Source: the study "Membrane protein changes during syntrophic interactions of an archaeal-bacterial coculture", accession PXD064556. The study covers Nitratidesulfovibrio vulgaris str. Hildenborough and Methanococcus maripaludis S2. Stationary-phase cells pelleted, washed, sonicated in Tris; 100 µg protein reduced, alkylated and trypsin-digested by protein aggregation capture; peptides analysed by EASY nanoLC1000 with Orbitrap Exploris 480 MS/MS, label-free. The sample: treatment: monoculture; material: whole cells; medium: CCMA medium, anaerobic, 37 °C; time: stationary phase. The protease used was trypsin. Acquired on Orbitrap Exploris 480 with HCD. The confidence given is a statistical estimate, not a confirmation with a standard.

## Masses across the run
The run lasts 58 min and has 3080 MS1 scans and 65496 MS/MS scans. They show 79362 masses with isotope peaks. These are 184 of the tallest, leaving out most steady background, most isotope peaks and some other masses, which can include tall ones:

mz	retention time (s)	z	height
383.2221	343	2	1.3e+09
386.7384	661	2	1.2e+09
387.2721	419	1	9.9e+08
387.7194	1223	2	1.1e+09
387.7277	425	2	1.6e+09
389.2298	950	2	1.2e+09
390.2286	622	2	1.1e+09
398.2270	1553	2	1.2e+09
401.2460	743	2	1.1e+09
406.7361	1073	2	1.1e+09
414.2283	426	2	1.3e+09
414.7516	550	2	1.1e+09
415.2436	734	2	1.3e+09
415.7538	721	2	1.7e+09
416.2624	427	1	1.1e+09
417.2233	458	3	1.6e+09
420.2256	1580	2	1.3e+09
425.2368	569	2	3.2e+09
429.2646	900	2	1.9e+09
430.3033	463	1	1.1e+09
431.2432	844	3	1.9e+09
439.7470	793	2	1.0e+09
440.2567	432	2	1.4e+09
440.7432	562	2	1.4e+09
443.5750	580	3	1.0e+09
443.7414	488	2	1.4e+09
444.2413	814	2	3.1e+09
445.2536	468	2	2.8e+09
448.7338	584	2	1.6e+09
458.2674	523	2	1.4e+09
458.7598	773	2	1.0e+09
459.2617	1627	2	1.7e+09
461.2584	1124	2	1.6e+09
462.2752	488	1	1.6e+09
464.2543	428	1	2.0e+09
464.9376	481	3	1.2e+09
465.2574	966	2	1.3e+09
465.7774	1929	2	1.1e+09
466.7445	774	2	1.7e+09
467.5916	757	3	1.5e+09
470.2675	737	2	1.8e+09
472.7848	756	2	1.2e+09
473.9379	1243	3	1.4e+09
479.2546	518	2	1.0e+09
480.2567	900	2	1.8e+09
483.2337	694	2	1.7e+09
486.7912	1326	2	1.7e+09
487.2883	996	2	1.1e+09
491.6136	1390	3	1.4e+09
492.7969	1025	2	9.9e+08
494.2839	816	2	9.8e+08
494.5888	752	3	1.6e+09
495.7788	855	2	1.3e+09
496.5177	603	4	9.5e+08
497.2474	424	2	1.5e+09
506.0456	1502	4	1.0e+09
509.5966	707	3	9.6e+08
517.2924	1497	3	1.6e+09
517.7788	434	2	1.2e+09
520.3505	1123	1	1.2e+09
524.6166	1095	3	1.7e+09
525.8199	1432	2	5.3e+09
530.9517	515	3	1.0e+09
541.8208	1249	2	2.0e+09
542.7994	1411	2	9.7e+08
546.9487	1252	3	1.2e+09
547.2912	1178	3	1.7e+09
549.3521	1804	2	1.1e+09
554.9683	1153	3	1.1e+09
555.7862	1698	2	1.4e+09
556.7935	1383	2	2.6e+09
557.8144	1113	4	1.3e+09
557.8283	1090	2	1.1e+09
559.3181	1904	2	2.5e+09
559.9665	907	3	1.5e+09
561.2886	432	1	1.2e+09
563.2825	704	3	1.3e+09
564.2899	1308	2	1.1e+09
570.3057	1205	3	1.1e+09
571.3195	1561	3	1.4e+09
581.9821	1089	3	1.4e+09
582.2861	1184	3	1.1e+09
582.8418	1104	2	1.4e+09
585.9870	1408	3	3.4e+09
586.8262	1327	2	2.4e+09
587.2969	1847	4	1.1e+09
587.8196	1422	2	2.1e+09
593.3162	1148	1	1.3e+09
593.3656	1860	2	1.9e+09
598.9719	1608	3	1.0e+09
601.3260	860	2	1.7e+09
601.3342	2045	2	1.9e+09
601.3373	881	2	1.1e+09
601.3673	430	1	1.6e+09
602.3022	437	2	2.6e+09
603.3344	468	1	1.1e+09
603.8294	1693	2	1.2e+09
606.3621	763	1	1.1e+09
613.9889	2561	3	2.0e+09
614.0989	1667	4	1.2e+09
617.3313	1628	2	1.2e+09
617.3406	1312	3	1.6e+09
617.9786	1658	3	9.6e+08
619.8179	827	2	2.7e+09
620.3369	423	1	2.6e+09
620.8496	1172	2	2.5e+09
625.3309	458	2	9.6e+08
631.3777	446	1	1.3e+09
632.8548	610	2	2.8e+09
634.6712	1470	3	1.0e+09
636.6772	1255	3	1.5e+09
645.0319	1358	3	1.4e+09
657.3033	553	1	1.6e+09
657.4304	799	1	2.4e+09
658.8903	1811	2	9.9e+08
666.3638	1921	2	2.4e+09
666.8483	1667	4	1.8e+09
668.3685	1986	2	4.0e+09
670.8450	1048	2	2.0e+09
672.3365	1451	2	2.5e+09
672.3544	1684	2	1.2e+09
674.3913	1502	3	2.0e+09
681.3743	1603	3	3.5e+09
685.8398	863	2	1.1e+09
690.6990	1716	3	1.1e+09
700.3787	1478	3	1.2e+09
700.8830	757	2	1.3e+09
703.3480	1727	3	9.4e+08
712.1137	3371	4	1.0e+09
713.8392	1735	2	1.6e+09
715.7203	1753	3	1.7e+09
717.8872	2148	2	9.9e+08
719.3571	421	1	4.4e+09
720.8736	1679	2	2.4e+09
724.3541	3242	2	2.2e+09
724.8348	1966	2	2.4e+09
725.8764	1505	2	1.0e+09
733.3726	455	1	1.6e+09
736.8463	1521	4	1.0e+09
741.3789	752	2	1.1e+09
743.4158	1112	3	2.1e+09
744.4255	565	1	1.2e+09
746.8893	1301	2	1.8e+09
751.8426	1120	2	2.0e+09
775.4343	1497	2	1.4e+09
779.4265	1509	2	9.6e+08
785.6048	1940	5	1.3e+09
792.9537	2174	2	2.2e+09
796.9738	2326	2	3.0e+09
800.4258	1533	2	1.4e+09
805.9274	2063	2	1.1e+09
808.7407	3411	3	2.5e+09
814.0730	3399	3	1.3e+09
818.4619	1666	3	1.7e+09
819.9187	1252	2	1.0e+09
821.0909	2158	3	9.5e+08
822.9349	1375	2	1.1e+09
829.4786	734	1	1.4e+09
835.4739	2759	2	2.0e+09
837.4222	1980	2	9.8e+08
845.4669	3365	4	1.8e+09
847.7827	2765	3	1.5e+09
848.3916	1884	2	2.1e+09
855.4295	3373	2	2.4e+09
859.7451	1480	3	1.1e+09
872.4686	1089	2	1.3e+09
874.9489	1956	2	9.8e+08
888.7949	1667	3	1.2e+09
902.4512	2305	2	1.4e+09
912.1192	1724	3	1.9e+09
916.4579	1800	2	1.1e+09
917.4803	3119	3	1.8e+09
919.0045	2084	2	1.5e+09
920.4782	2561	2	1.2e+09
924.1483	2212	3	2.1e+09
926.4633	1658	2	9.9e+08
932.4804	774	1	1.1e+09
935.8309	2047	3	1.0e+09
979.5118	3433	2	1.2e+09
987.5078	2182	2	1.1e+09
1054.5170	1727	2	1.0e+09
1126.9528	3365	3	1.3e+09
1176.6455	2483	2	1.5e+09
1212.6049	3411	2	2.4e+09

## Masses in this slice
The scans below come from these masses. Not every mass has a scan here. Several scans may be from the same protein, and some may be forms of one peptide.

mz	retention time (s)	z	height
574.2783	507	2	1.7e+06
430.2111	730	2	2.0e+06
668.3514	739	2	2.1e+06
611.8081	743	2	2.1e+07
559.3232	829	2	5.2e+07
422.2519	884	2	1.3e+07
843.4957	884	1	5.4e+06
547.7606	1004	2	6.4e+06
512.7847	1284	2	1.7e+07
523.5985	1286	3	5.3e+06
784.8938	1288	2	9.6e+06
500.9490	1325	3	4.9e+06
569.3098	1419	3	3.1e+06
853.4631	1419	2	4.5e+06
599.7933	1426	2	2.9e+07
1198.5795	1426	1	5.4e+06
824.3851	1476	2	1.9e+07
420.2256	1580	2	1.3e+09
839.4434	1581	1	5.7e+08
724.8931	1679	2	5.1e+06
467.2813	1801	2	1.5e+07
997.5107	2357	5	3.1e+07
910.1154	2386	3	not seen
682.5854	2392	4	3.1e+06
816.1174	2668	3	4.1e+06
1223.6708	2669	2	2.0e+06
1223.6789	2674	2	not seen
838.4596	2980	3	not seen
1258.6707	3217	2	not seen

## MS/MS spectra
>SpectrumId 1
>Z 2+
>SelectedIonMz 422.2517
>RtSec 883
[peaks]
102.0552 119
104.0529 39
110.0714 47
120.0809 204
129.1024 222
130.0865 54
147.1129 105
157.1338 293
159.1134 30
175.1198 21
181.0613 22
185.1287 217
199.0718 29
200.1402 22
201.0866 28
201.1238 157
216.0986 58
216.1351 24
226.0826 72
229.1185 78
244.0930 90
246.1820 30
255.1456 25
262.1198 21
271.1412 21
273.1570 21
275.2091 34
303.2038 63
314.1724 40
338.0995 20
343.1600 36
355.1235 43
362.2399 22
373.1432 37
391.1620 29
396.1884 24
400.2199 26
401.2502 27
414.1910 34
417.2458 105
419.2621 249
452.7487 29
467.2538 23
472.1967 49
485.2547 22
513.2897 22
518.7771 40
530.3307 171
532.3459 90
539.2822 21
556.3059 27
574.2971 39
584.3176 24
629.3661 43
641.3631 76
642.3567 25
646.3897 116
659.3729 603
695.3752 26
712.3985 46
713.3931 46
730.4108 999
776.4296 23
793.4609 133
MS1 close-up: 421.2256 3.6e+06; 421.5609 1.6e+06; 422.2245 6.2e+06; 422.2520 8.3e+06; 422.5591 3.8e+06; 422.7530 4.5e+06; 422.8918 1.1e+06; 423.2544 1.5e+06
Ions assigned: 147.1129 y1, 246.1820 y2, 303.2038 y3, 417.2458 y4, 530.3307 y5, 659.3729 y6, 730.4108 y7, 185.1287 b2, 314.1724 b3, 129.1024 y1-H2O, 130.0865 y1-NH3, 400.2199 y4-NH3, 641.3631 y6-H2O, 712.3985 y7-H2O, 157.1338 a2, 201.0866 int. AE, 271.1412 int. NGV, 102.0552 immonium E
What it could be:
1) IAELNGVK (99%)

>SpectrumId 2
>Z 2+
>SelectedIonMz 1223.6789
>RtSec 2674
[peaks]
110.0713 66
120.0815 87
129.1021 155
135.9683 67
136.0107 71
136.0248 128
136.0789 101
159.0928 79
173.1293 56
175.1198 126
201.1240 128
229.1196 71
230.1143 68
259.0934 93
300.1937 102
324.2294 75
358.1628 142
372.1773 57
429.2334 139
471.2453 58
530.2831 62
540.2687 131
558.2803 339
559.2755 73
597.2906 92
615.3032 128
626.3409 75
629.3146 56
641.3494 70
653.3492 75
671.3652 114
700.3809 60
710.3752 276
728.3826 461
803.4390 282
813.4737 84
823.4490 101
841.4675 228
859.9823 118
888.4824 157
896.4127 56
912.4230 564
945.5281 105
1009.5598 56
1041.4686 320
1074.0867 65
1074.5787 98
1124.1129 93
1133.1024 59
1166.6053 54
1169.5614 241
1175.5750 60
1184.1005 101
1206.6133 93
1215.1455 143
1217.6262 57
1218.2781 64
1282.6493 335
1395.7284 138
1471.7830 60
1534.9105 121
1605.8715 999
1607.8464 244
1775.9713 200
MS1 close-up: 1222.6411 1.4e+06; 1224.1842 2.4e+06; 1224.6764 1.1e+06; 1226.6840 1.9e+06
Ions assigned: 175.1198 y1, 540.2687 y4, 912.4230 y8, 1041.4686 y9, 1169.5614 y10, 1282.6493 y11, 1395.7284 y12, 1605.8715 y14, 803.4390 y14++, 859.9823 y15++, 1775.9713 y16, 888.4824 y16++, 1009.5598 y18++, 1074.0867 y19++, 201.1240 b2, 300.1937 b3, 429.2334 b4, 558.2803 b5, 671.3652 b6, 728.3826 b7, 841.4675 b8, 1534.9105 b14, 653.3492 b6-H2O, 710.3752 b7-H2O, 823.4490 b8-H2O, 945.5281 b18-NH3++, 173.1293 a2, 530.2831 a5, 813.4737 a8, 1215.1455 parent-NH3++, 229.1196 int. VE, 259.0934 int. EE, 324.2294 int. LPL, 358.1628 int. VEE, 372.1773 int. EEI, 471.2453 int. IVEE, 120.0815 immonium F
What it could be:
1) SIVEEIGLPLILKEPSTSFSMR (50%)
2) SIVEELGLPLILKEPSTSFSMR (50%)
These differ only by I and L, which have the same mass.

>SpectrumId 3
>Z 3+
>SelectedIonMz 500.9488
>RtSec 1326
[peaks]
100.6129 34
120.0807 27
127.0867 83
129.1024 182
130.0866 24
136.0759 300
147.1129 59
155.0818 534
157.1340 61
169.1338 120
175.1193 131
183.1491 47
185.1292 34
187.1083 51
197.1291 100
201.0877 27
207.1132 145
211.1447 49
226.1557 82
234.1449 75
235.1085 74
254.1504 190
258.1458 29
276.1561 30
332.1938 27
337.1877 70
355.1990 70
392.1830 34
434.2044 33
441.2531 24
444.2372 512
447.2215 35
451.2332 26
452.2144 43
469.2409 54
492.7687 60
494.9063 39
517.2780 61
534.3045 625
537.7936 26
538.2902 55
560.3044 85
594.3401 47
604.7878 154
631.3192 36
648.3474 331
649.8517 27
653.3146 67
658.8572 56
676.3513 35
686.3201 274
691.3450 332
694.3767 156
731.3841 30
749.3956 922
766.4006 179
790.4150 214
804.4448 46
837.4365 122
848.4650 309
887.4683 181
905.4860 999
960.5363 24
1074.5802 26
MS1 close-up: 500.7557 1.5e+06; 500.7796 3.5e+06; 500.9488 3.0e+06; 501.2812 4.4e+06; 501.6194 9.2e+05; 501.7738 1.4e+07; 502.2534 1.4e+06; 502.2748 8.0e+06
Relative to scan 1, this peptide measures about 657.34 Da heavier. Shared peaks include that scan's b2 and y1. Moved by the same mass: that scan's y3 to 960.5363 (y9 here), y4 to 1074.5802 (y10 here).
Ions assigned: 147.1129 y1, 234.1449 y2, 676.3513 y6, 804.4448 y7, 960.5363 y9, 1074.5802 y10, 537.7936 y10++, 594.3401 y11++, 658.8572 y12++, 694.3767 y13++, 185.1292 b2, 129.1024 y1-H2O, 130.0866 y1-NH3, 649.8517 y12-H2O++, 157.1340 a2
What it could be:
1) IAELNGVKVIDDSK (90%)
Another precursor seems to contribute: IPVMLDNAK (2+), giving 211.1447 b2, 332.1938 y3, 441.2531 b4, 447.2215 y4, 560.3044 y5, 691.3450 y6, 790.4150 y7, 887.4683 y8

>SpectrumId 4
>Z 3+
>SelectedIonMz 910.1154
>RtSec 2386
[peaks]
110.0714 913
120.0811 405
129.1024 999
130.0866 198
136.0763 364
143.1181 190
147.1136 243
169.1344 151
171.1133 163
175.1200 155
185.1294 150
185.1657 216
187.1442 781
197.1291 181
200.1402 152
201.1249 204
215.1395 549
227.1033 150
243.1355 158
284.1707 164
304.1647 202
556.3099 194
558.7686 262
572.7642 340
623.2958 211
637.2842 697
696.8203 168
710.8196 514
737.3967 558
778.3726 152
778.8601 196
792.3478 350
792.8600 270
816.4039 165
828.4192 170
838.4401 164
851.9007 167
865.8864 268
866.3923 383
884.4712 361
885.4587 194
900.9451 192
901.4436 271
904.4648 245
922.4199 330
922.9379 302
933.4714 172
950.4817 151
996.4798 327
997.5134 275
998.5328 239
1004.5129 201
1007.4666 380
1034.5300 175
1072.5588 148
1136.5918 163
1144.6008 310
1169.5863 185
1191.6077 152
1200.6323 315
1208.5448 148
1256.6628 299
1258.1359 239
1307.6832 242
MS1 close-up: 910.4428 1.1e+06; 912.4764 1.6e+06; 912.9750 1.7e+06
Ions assigned: 147.1136 y1, 284.1707 y2, 737.3967 y6, 884.4712 y7, 1144.6008 y9, 1307.6832 y10, 1007.4666 b9, 572.7642 b10++, 637.2842 b11++, 710.8196 b12++, 792.3478 b13++, 865.8864 b14++, 922.4199 b15++, 129.1024 y1-H2O, 130.0866 y1-NH3, 110.0714 immonium H, 120.0811 immonium F, 136.0763 immonium Y, 866.3923 b14++ isotope
What it could be:
1) FRDIAESMGHEFYFLFPNEIHK selected as M+1 (90%)

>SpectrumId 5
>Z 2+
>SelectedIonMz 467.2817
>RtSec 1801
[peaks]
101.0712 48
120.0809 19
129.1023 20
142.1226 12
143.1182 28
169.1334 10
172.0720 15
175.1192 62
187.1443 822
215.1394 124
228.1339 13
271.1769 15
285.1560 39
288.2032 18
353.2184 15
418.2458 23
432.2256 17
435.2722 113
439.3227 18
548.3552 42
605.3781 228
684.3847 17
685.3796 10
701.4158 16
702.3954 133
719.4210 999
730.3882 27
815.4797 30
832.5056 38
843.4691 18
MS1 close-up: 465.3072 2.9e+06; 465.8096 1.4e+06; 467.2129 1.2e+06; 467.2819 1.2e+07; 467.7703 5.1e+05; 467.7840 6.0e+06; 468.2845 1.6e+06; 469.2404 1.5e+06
Ions assigned: 175.1192 y1, 288.2032 y2, 435.2722 y3, 548.3552 y4, 605.3781 y5, 719.4210 y6, 832.5056 y7, 215.1394 b2, 271.1769 y2-NH3, 418.2458 y3-NH3, 702.3954 y6-NH3, 815.4797 y7-NH3, 187.1443 a2, 172.0720 int. NG, 228.1339 int. LN, 285.1560 int. LNG, 432.2256 int. NGLF, 120.0809 immonium F
What it could be:
1) TLNGLFIR (99%)

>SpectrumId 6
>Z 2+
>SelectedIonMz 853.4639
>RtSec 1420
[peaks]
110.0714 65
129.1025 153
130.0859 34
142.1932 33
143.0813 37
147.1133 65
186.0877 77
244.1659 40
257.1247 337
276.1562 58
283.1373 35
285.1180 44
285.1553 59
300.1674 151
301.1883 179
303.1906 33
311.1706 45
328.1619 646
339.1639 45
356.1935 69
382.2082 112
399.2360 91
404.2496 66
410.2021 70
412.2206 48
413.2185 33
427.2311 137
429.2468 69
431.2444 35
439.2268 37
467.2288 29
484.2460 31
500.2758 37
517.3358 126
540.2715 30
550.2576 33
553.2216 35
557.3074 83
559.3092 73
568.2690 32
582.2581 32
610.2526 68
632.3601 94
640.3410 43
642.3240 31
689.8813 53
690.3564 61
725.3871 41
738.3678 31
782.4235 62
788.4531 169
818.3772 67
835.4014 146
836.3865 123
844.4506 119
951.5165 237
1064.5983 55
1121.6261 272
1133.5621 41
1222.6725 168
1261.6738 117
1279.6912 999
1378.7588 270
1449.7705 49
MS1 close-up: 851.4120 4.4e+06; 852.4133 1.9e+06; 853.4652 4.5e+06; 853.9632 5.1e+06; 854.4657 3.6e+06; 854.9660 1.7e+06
Ions assigned: 147.1133 y1, 276.1562 y2, 404.2496 y3, 517.3358 y4, 632.3601 y5, 788.4531 y7, 951.5165 y8, 1064.5983 y9, 1121.6261 y10, 1222.6725 y11, 1279.6912 y12, 640.3410 y12++, 1378.7588 y13, 689.8813 y13++, 782.4235 y15++, 143.0813 b2, 257.1247 b3, 328.1619 b4, 427.2311 b5, 484.2460 b6, 642.3240 b8, 129.1025 y1-H2O, 130.0859 y1-NH3, 1261.6738 y12-H2O, 410.2021 b5-NH3, 467.2288 b6-NH3, 568.2690 b7-NH3, 738.3678 b9-NH3, 300.1674 a4, 399.2360 a5, 844.4506 parent-H2O++, 186.0877 int. AN, 285.1553 int. NAV, 356.1935 int. ANAV
What it could be:
1) AANAVGTGLYGVDLKEK (99%)

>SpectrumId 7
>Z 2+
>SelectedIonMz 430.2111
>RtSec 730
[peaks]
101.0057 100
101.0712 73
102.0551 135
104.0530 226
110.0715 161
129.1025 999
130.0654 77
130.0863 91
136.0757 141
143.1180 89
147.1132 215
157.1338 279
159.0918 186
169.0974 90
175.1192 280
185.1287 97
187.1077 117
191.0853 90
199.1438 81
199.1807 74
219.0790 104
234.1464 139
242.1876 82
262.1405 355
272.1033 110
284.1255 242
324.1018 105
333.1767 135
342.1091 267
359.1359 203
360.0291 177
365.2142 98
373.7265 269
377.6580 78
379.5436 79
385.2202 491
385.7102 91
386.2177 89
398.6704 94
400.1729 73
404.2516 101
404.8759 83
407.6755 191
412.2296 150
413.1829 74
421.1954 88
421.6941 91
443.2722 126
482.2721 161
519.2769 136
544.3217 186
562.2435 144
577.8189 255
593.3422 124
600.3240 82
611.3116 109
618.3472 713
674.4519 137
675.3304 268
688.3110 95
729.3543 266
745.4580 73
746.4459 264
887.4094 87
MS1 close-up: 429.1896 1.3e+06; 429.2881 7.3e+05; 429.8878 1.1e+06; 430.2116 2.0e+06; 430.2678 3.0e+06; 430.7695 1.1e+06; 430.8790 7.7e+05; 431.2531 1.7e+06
Ions assigned: no assignments
What it could be: no confident match

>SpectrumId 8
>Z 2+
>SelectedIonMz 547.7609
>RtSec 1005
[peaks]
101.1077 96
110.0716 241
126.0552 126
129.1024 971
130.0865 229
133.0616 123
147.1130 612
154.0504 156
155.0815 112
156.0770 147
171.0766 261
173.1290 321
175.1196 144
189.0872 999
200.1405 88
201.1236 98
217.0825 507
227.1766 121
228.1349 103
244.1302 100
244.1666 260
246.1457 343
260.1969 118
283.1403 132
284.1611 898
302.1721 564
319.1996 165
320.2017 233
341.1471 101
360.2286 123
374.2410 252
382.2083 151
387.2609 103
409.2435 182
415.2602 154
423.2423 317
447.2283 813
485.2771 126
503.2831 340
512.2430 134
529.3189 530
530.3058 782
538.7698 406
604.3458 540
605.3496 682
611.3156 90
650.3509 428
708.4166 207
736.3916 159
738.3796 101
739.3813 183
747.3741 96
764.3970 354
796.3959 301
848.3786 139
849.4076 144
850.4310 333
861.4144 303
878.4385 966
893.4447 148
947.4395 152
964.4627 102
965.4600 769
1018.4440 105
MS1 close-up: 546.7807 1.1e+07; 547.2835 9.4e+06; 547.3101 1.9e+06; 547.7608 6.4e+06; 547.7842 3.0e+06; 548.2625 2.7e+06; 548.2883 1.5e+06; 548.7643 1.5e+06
Ions assigned: 147.1130 y1, 260.1969 y2, 374.2410 y3, 503.2831 y4, 650.3509 y5, 764.3970 y6, 878.4385 y7, 217.0825 b2, 129.1024 y1-H2O, 130.0865 y1-NH3, 485.2771 y4-H2O, 747.3741 y6-NH3, 861.4144 y7-NH3, 189.0872 a2, 101.1077 immonium K
What it could be:
1) SENNFENLK (99%)

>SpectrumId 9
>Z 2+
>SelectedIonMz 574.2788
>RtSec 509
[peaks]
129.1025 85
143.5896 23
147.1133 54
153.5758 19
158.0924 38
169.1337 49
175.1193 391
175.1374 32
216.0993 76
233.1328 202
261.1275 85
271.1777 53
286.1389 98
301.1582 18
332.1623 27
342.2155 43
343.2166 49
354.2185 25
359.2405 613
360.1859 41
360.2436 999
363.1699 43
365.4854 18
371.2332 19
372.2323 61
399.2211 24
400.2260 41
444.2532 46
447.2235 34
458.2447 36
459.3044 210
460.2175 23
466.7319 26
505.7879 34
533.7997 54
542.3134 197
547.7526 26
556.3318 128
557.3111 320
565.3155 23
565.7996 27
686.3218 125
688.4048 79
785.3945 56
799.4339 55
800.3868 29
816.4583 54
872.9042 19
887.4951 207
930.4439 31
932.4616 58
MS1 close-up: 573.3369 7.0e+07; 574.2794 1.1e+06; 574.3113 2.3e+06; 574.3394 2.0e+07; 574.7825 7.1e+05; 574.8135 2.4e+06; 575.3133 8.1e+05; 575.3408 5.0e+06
Ions assigned: no assignments
What it could be: unknown

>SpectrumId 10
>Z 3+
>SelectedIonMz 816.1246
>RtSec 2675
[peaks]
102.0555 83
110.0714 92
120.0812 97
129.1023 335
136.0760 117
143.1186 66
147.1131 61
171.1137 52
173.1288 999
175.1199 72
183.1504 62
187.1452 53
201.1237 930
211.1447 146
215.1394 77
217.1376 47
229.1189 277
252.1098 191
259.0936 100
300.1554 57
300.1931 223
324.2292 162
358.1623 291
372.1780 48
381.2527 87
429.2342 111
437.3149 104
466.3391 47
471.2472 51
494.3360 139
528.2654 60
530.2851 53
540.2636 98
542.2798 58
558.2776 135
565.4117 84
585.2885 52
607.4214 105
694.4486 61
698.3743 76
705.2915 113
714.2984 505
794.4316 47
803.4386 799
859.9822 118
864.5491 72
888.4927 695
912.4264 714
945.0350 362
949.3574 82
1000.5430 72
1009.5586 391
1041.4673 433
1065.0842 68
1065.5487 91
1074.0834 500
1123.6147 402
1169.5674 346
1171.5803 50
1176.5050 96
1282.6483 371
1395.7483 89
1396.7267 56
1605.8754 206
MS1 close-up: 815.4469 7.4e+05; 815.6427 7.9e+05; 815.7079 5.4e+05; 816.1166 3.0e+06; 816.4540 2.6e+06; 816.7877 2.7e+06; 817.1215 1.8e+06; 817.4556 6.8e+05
Ions assigned: 175.1199 y1, 540.2636 y4, 912.4264 y8, 1041.4673 y9, 1169.5674 y10, 585.2885 y10++, 1282.6483 y11, 1395.7483 y12, 698.3743 y12++, 1605.8754 y14, 803.4386 y14++, 859.9822 y15++, 888.4927 y16++, 945.0350 y17++, 1009.5586 y18++, 1074.0834 y19++, 1123.6147 y20++, 201.1237 b2, 300.1931 b3, 429.2342 b4, 558.2776 b5, 794.4316 y14-H2O++, 1000.5430 y18-H2O++, 1065.0842 y19-H2O++, 173.1288 a2, 530.2851 a5, 143.1186 int. IG-CO, 171.1137 int. IG, 183.1504 int. LP-CO, 211.1447 int. LP, 229.1189 int. VE, 259.0936 int. EE, 300.1554 int. EIG, 324.2292 int. LPL, 358.1623 int. VEE, 372.1780 int. EEI, 381.2527 int. IGLP, 437.3149 int. LPLI, 471.2472 int. IVEE, 565.4117 int. PLILK, 694.4486 int. PLILKE, 102.0555 immonium E, 120.0812 immonium F
What it could be:
1) SIVEEIGLPLILKEPSTSFSMR (45%)
2) SIVEELGLPLILKEPSTSFSMR (45%)
These differ only by I and L, which have the same mass.

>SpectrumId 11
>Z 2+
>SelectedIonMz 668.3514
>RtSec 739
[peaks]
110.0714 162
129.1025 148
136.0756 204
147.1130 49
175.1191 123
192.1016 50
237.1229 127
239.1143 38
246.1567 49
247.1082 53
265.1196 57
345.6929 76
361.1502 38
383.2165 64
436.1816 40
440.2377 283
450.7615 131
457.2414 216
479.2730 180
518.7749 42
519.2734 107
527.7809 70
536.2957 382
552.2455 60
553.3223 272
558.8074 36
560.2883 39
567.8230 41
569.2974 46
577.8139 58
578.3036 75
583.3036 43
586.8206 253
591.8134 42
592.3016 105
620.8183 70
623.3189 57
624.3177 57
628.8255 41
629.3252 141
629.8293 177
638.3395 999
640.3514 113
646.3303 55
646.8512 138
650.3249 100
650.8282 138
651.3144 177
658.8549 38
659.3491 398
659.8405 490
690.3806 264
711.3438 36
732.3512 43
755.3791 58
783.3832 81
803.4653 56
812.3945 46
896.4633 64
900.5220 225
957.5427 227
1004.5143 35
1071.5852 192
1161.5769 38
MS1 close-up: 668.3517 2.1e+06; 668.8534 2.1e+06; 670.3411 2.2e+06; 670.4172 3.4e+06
Ions assigned: no assignments
What it could be: no reliable match

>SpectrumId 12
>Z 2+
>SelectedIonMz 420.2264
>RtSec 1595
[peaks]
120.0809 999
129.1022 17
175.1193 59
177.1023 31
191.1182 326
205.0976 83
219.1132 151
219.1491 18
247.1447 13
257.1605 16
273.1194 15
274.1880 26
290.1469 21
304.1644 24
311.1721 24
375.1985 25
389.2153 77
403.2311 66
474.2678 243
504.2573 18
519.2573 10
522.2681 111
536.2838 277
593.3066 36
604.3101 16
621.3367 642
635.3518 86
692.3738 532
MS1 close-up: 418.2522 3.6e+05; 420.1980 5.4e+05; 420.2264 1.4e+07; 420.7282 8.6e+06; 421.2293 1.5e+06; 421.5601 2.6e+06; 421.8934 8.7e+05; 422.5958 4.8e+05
Ions assigned: 175.1193 y1, 290.1469 y2, 389.2153 y3, 536.2838 y4, 635.3518 y5, 692.3738 y6, 205.0976 b2, 304.1644 b3, 273.1194 y2-NH3, 519.2573 y4-NH3, 177.1023 a2, 219.1491 int. VF-CO, 247.1447 int. VF, 120.0809 immonium F
What it could be:
1) FGVFVDR (98%)

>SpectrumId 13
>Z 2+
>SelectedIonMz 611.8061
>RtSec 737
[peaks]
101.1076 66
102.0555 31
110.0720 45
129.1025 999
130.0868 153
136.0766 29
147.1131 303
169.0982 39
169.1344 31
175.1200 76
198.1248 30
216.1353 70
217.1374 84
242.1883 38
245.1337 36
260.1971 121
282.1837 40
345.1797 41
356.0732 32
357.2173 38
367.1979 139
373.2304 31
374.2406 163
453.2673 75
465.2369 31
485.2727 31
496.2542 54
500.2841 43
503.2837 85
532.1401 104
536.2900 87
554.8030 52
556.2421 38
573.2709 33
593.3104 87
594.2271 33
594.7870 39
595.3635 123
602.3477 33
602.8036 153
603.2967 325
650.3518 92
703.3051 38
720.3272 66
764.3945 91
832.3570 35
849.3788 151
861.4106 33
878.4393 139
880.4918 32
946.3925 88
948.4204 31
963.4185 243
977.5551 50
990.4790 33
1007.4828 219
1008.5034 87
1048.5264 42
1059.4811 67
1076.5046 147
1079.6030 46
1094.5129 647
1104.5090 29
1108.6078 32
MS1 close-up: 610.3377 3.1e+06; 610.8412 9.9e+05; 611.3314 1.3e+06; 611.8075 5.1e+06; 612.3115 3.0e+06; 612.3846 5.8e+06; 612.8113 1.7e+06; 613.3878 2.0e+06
Against scan 8, the neutral mass is about 128.09 Da heavier. The peaks in common include that scan's y1, y2, y3, y4, y5, y6 and y7. Moved by the same mass: that scan's b2 to 345.1797 (b3 here).
Ions assigned: 147.1131 y1, 260.1971 y2, 374.2406 y3, 503.2837 y4, 650.3518 y5, 764.3945 y6, 878.4393 y7, 1007.4828 y8, 1094.5129 y9, 216.1353 b2, 345.1797 b3, 720.3272 b6, 849.3788 b7, 963.4185 b8, 1076.5046 b9, 129.1025 y1-H2O, 130.0868 y1-NH3, 242.1883 y2-H2O, 357.2173 y3-NH3, 485.2727 y4-H2O, 861.4106 y7-NH3, 198.1248 b2-H2O, 556.2421 b5-NH3, 703.3051 b6-NH3, 832.3570 b7-NH3, 946.3925 b8-NH3, 1059.4811 b9-NH3, 101.1076 a1, 602.8036 parent-H2O++, 603.2967 parent-NH3++, 102.0555 immonium E
What it could be:
1) KSENNFENLK (99%)

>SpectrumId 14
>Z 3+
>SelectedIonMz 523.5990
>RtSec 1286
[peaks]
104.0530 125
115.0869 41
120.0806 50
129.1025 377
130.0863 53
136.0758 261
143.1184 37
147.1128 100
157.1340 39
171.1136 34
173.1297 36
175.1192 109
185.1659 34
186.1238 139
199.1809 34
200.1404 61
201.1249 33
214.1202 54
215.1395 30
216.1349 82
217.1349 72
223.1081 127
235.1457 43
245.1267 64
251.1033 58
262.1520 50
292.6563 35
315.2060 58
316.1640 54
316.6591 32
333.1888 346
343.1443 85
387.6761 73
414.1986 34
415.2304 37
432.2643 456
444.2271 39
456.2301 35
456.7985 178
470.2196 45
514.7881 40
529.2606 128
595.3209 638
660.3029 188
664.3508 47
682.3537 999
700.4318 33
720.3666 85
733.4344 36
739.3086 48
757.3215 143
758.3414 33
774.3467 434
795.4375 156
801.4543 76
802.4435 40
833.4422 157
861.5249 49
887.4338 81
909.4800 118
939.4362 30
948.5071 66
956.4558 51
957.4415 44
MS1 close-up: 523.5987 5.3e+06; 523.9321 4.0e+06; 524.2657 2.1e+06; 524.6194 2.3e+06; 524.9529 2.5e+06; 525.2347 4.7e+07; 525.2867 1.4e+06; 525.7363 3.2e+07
Ions assigned: 175.1192 y1, 262.1520 y2, 333.1888 y3, 595.3209 y5, 682.3537 y6, 795.4375 y7, 909.4800 y8, 216.1349 b2, 529.2606 b5, 660.3029 b6, 774.3467 b7, 387.6761 b7++, 887.4338 b8, 245.1267 y2-NH3, 316.1640 y3-NH3, 415.2304 y4-NH3, 414.1986 b4-H2O, 757.3215 b7-NH3, 956.4558 b9-H2O, 957.4415 b9-NH3, 143.1184 int. VA-CO, 171.1136 int. VA, 173.1297 int. IS-CO, 201.1249 int. IS, 223.1081 int. SY-CO, 251.1033 int. SY, 343.1443 int. PMN, 456.2301 int. PMNI, 104.0530 immonium M, 136.0758 immonium Y
What it could be:
1) SKTDPMNISYVASR (98%)

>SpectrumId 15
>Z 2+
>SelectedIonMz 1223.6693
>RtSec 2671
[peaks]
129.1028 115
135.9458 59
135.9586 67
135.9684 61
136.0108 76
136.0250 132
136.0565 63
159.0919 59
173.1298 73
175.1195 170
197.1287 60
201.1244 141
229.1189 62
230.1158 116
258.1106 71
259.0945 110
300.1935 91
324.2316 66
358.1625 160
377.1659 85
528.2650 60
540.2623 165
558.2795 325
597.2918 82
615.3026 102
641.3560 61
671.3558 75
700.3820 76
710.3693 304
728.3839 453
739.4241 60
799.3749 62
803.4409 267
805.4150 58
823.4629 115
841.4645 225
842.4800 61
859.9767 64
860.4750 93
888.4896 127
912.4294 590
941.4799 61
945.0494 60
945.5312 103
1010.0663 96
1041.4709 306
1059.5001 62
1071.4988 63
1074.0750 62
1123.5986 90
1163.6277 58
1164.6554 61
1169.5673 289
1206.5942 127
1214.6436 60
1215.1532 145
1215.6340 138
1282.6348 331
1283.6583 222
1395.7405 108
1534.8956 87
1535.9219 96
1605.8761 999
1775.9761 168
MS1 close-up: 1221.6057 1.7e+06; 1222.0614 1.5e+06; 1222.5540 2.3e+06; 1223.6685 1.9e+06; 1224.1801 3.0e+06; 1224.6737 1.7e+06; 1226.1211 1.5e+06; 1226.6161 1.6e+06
Ions assigned: 175.1195 y1, 540.2623 y4, 912.4294 y8, 1041.4709 y9, 1169.5673 y10, 1282.6348 y11, 1395.7405 y12, 1605.8761 y14, 803.4409 y14++, 859.9767 y15++, 1775.9761 y16, 888.4896 y16++, 1074.0750 y19++, 1123.5986 y20++, 201.1244 b2, 300.1935 b3, 558.2795 b5, 671.3558 b6, 728.3839 b7, 841.4645 b8, 1534.8956 b14, 710.3693 b7-H2O, 823.4629 b8-H2O, 945.5312 b18-NH3++, 173.1298 a2, 1215.1532 parent-NH3++, 229.1189 int. VE, 259.0945 int. EE, 324.2316 int. LPL, 358.1625 int. VEE, 860.4750 y15++ isotope
What it could be:
1) SIVEEIGLPLILKEPSTSFSMR (50%)
2) SIVEELGLPLILKEPSTSFSMR (50%)
These differ only by I and L, which have the same mass.

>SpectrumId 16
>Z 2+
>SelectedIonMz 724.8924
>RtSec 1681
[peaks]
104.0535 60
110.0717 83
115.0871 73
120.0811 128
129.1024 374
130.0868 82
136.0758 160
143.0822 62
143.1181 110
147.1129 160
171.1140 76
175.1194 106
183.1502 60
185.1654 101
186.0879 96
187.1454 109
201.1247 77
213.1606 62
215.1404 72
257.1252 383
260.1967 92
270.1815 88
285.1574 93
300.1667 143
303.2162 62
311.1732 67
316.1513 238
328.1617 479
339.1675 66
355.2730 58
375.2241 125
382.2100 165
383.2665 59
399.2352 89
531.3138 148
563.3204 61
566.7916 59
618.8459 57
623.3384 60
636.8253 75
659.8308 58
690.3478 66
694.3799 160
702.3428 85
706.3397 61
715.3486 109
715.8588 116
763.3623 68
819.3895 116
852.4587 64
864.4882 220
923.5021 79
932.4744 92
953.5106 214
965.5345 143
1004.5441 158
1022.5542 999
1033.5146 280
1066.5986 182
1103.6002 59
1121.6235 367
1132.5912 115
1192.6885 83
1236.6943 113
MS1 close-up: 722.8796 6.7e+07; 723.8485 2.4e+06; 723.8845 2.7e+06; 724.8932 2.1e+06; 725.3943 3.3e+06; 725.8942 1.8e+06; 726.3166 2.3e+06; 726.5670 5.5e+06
Compared with scan 6, this peptide measures about 257.14 Da lighter. Recurring here: that scan's b2, b3, b4 and y1. Moved by the same mass: scan 6's y4 to 260.1967 (y2 here), y5 to 375.2241 (y3 here), y7 to 531.3138 (y5 here), y8 to 694.3799 (y6 here), y10 to 864.4882 (y8 here).
Ions assigned: 147.1129 y1, 260.1967 y2, 375.2241 y3, 531.3138 y5, 694.3799 y6, 864.4882 y8, 965.5345 y9, 1022.5542 y10, 1121.6235 y11, 143.0822 b2, 257.1252 b3, 328.1617 b4, 129.1024 y1-H2O, 130.0868 y1-NH3, 1004.5441 y10-H2O, 1103.6002 y11-H2O, 115.0871 a2, 300.1667 a4, 143.1181 int. AV-CO, 171.1140 int. AV, 186.0879 int. AN, 285.1574 int. NAV, 136.0758 immonium Y
What it could be:
1) AANAVGTGLYGVDLK (99%)

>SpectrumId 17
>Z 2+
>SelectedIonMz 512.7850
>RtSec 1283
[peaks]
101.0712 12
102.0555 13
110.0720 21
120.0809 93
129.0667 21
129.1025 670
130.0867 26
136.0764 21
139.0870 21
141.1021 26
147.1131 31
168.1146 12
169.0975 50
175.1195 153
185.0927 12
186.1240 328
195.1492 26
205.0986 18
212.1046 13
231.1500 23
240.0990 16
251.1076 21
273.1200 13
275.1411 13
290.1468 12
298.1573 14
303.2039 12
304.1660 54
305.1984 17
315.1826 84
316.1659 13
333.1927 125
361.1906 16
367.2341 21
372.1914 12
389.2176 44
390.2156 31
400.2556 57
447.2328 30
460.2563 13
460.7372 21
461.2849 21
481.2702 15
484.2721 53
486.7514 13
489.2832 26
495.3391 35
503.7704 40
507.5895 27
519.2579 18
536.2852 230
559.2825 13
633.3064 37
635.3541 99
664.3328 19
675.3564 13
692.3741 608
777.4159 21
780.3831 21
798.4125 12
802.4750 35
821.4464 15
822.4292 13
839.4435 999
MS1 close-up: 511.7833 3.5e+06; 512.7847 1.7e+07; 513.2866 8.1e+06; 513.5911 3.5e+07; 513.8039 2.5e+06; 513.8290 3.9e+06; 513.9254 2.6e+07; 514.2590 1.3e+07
Relative to scan 12, the neutral mass is about 185.12 Da heavier. The peaks in common include scan 12's y1, y2, y3, y4, y5 and y6. Shifted by that mass: scan 12's b2 to 390.2156 (b4 here), b3 to 489.2832 (b5 here).
Ions assigned: 175.1195 y1, 290.1468 y2, 389.2176 y3, 536.2852 y4, 635.3541 y5, 692.3741 y6, 839.4435 y7, 484.2721 y8++, 186.1240 b2, 333.1927 b3, 390.2156 b4, 489.2832 b5, 273.1200 y2-NH3, 372.1914 y3-NH3, 519.2579 y4-NH3, 168.1146 b2-H2O, 169.0975 b2-NH3, 315.1826 b3-H2O, 316.1659 b3-NH3, 305.1984 a3, 461.2849 a5, 205.0986 int. FG, 304.1660 int. FGV, 120.0809 immonium F
What it could be:
1) GKFGVFVDR (99%)

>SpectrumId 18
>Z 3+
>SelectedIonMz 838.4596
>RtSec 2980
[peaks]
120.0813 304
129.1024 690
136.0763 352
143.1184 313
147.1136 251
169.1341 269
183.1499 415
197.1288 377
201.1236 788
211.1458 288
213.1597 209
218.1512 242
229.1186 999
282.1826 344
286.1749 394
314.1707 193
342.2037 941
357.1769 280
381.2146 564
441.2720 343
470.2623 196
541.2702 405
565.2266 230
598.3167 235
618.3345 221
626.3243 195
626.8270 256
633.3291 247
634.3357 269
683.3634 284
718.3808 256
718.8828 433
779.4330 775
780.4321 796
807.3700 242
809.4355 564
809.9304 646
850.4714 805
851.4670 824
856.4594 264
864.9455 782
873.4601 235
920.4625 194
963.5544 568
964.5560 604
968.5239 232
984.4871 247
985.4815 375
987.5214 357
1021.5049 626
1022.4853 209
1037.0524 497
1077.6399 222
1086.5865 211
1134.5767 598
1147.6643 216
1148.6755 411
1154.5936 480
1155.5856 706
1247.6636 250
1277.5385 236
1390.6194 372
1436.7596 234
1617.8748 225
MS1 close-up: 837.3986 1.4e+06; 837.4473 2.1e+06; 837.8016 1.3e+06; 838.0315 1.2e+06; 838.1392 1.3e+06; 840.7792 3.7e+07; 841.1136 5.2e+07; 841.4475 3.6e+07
Ions assigned: 147.1136 y1, 218.1512 y2, 381.2146 y3, 809.4355 y14++, 873.4601 y15++, 987.5214 y17++, 1037.0524 y18++, 1086.5865 y19++, 229.1186 b2, 342.2037 b3, 441.2720 b4, 129.1024 y1-H2O, 864.9455 y15-NH3++, 201.1236 a2, 314.1707 int. VVD, 357.1769 int. DLQ, 136.0763 immonium Y, 809.9304 y14++ isotope
What it could be:
1) DILVVDLQPVEDEINKLAQYAK (40%)

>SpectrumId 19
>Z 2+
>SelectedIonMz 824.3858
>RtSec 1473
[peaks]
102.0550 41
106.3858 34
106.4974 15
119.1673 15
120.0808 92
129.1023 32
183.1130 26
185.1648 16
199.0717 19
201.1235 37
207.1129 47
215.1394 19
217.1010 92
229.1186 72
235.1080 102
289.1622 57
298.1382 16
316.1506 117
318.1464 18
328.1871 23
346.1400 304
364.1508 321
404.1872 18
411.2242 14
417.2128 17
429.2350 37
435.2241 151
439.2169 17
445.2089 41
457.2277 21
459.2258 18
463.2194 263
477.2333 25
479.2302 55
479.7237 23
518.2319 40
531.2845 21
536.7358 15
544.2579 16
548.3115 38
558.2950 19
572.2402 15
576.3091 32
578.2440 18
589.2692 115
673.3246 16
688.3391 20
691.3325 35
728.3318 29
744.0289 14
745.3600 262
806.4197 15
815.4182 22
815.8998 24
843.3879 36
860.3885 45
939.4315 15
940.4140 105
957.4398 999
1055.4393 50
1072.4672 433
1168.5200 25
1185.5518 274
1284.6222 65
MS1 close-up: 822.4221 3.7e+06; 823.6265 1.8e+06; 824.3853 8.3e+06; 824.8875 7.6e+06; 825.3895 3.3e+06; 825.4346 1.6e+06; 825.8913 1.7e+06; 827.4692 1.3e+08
Ions assigned: 289.1622 y2, 404.1872 y3, 518.2319 y4, 589.2692 y5, 688.3391 y6, 745.3600 y7, 860.3885 y8, 957.4398 y9, 1072.4672 y10, 536.7358 y10++, 1185.5518 y11, 1284.6222 y12, 235.1080 b2, 364.1508 b3, 463.2194 b4, 576.3091 b5, 691.3325 b6, 572.2402 y5-NH3, 728.3318 y7-NH3, 939.4315 y9-H2O, 940.4140 y9-NH3, 1055.4393 y10-NH3, 1168.5200 y11-NH3, 346.1400 b3-H2O, 445.2089 b4-H2O, 558.2950 b5-H2O, 673.3246 b6-H2O, 207.1129 a2, 435.2241 a4, 548.3115 a5, 201.1235 int. EV-CO, 229.1186 int. EV, 298.1382 int. SEV-H2O, 316.1506 int. SEV, 328.1871 int. VID, 429.2350 int. SEVI, 457.2277 int. EVID, 102.0550 immonium E, 120.0808 immonium F
What it could be:
1) FSEVIDPDGVANDRN (99%)

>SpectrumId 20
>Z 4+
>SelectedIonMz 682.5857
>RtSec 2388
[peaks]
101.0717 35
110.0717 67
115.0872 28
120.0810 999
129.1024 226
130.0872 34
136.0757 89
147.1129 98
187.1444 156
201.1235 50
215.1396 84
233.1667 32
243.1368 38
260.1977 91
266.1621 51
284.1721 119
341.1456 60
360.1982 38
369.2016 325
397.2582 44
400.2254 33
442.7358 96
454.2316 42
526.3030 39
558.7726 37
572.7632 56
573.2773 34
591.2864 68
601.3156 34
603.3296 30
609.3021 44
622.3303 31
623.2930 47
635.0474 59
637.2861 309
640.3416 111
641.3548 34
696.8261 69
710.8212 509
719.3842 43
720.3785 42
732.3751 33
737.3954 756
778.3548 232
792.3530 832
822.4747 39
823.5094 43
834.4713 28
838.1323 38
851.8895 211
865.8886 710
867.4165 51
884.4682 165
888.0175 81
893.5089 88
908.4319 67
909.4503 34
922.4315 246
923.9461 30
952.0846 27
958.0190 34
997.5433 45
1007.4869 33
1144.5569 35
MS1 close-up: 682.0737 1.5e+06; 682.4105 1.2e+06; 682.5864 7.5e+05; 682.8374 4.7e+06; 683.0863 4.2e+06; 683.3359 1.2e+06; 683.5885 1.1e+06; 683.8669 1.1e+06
Ions assigned: 147.1129 y1, 284.1721 y2, 397.2582 y3, 526.3030 y4, 640.3416 y5, 737.3954 y6, 369.2016 y6++, 884.4682 y7, 442.7358 y7++, 997.5433 y8, 603.3296 b5, 732.3751 b6, 572.7632 b10++, 637.2861 b11++, 710.8212 b12++, 792.3530 b13++, 865.8886 b14++, 922.4315 b15++, 129.1024 y1-H2O, 130.0872 y1-NH3, 266.1621 y2-H2O, 622.3303 y5-H2O, 719.3842 y6-H2O, 360.1982 y6-H2O++, 215.1396 int. EI-CO, 243.1368 int. EI, 341.1456 int. PNE, 454.2316 int. PNEI, 591.2864 int. PNEIH, 110.0717 immonium H, 120.0810 immonium F, 136.0757 immonium Y
What it could be:
1) FRDIAESMGHEFYFLFPNEIHK (99%)

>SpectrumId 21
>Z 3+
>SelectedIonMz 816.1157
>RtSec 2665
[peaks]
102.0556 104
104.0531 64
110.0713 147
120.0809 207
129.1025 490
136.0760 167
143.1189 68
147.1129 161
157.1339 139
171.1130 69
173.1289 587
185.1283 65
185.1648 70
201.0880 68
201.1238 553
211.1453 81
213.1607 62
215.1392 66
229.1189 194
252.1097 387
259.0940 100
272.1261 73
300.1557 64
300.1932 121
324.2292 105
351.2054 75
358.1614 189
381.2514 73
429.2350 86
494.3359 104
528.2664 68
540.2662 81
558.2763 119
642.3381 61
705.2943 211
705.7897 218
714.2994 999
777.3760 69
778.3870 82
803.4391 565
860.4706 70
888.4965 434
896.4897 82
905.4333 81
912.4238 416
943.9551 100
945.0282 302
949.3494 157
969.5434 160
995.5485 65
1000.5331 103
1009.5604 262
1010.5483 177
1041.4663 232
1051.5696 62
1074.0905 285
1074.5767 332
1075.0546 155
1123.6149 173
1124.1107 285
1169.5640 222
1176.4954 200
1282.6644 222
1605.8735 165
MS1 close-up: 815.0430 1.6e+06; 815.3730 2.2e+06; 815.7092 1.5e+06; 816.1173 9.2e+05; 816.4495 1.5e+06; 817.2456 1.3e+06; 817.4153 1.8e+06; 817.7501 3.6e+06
Ions assigned: 540.2662 y4, 912.4238 y8, 1041.4663 y9, 1169.5640 y10, 1282.6644 y11, 1605.8735 y14, 803.4391 y14++, 888.4965 y16++, 945.0282 y17++, 1009.5604 y18++, 1074.0905 y19++, 1123.6149 y20++, 201.1238 b2, 300.1932 b3, 429.2350 b4, 558.2763 b5, 1000.5331 y18-H2O++, 173.1289 a2, 143.1189 int. IG-CO, 171.1130 int. IG, 185.1648 int. IV-CO, 211.1453 int. LP, 213.1607 int. IV, 229.1189 int. VE, 259.0940 int. EE, 300.1557 int. EIG, 324.2292 int. LPL, 358.1614 int. VEE, 381.2514 int. IGLP, 102.0556 immonium E, 104.0531 immonium M, 120.0809 immonium F, 1124.1107 y20++ isotope
What it could be:
1) SIVEEIGLPLILKEPSTSFSMR (50%)
2) SIVEELGLPLILKEPSTSFSMR (50%)
These differ only by I and L, which have the same mass.

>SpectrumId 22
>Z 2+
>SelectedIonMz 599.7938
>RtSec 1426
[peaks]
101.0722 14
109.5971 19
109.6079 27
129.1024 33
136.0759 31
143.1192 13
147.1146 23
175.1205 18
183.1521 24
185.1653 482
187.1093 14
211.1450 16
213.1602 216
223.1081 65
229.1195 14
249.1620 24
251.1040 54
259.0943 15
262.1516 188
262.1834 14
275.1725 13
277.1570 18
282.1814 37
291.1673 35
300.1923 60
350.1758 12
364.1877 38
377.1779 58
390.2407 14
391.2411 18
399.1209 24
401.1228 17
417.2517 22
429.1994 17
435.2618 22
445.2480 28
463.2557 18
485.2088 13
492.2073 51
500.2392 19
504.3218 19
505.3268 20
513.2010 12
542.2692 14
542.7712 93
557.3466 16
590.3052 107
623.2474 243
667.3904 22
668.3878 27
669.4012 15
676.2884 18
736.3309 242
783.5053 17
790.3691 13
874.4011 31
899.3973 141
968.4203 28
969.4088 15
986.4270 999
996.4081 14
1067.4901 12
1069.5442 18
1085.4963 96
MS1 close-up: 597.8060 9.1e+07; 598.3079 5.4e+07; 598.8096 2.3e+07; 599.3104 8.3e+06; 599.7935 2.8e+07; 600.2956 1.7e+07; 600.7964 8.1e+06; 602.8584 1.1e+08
Ions assigned: 175.1205 y1, 262.1516 y2, 377.1779 y3, 492.2073 y4, 623.2474 y5, 736.3309 y6, 899.3973 y7, 986.4270 y8, 1085.4963 y9, 213.1602 b2, 300.1923 b3, 463.2557 b4, 968.4203 y8-H2O, 969.4088 y8-NH3, 485.2088 y8-NH3++, 1067.4901 y9-H2O, 282.1814 b3-H2O, 445.2480 b4-H2O, 185.1653 a2, 435.2618 a4, 187.1093 int. VS, 223.1081 int. SY-CO, 249.1620 int. YI-CO, 251.1040 int. SY, 277.1570 int. YI, 364.1877 int. SYI, 136.0759 immonium Y
What it could be:
1) IVSYIMDDSR (99%)

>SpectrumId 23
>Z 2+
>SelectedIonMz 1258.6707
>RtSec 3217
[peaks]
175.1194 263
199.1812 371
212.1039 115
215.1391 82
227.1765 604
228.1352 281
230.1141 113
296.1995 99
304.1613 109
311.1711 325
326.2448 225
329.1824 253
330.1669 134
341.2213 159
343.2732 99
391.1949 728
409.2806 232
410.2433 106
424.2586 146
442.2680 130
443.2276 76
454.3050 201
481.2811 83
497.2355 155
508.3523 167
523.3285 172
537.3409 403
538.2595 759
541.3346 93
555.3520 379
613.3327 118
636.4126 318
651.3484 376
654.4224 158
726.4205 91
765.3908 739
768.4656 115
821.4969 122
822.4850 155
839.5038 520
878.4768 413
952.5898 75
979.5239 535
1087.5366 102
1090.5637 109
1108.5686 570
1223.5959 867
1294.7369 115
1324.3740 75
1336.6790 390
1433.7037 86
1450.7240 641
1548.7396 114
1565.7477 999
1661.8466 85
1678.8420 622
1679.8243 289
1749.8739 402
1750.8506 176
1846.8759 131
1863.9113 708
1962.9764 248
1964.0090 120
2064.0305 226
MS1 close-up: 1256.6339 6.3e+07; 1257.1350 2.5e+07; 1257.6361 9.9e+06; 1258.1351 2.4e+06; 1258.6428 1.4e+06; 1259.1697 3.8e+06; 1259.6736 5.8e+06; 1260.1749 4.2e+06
Ions assigned: no assignments
What it could be: not identified

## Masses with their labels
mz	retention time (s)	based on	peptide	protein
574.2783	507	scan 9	unknown	-
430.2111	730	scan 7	unknown	-
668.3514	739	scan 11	unknown	-
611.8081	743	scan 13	KSENNFENLK	rimK
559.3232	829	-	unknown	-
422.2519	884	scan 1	IAELNGVK	rimK
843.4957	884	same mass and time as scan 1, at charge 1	IAELNGVK	rimK
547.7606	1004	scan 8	SENNFENLK	rimK
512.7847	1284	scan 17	GKFGVFVDR	rimK
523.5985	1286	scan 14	SKTDPMNISYVASR	rimK
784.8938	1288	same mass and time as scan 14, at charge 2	SKTDPMNISYVASR	rimK
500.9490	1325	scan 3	IAELNGVKVIDDSK	rimK
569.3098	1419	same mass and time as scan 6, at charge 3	AANAVGTGLYGVDLKEK	rimK
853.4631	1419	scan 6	AANAVGTGLYGVDLKEK	rimK
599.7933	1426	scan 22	IVSYIMDDSR	rimK
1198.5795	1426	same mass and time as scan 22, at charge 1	IVSYIMDDSR	rimK
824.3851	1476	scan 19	FSEVIDPDGVANDRN	rimK
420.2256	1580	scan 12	FGVFVDR	rimK
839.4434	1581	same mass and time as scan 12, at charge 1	FGVFVDR	rimK
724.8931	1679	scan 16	AANAVGTGLYGVDLK	rimK
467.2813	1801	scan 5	TLNGLFIR	rimK
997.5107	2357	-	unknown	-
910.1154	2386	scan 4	FRDIAESMGHEFYFLFPNEIHK selected as M+1	rimK
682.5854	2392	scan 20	FRDIAESMGHEFYFLFPNEIHK	rimK
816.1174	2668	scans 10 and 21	SIVEEIGLPLILKEPSTSFSMR (I or L uncertain)	rimK
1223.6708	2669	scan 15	SIVEEIGLPLILKEPSTSFSMR (I or L uncertain)	rimK
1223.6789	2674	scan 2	SIVEEIGLPLILKEPSTSFSMR (I or L uncertain)	rimK
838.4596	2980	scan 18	DILVVDLQPVEDEINKLAQYAK (only a guess)	-
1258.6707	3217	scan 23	unknown	-

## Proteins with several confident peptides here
- Scans 1, 2, 3, 4, 5, 6, 8, 10, 12, 13, 14, 15, 16, 17, 19, 20, 21 and 22: 14 peptides of Putative SSU ribosomal protein S6 modification protein (rimK, Q6M036). These scans cover residues 2-10, 25-46, 49-84, 114-145, 237-253, 283-292 and 302-316 of its 316 residues.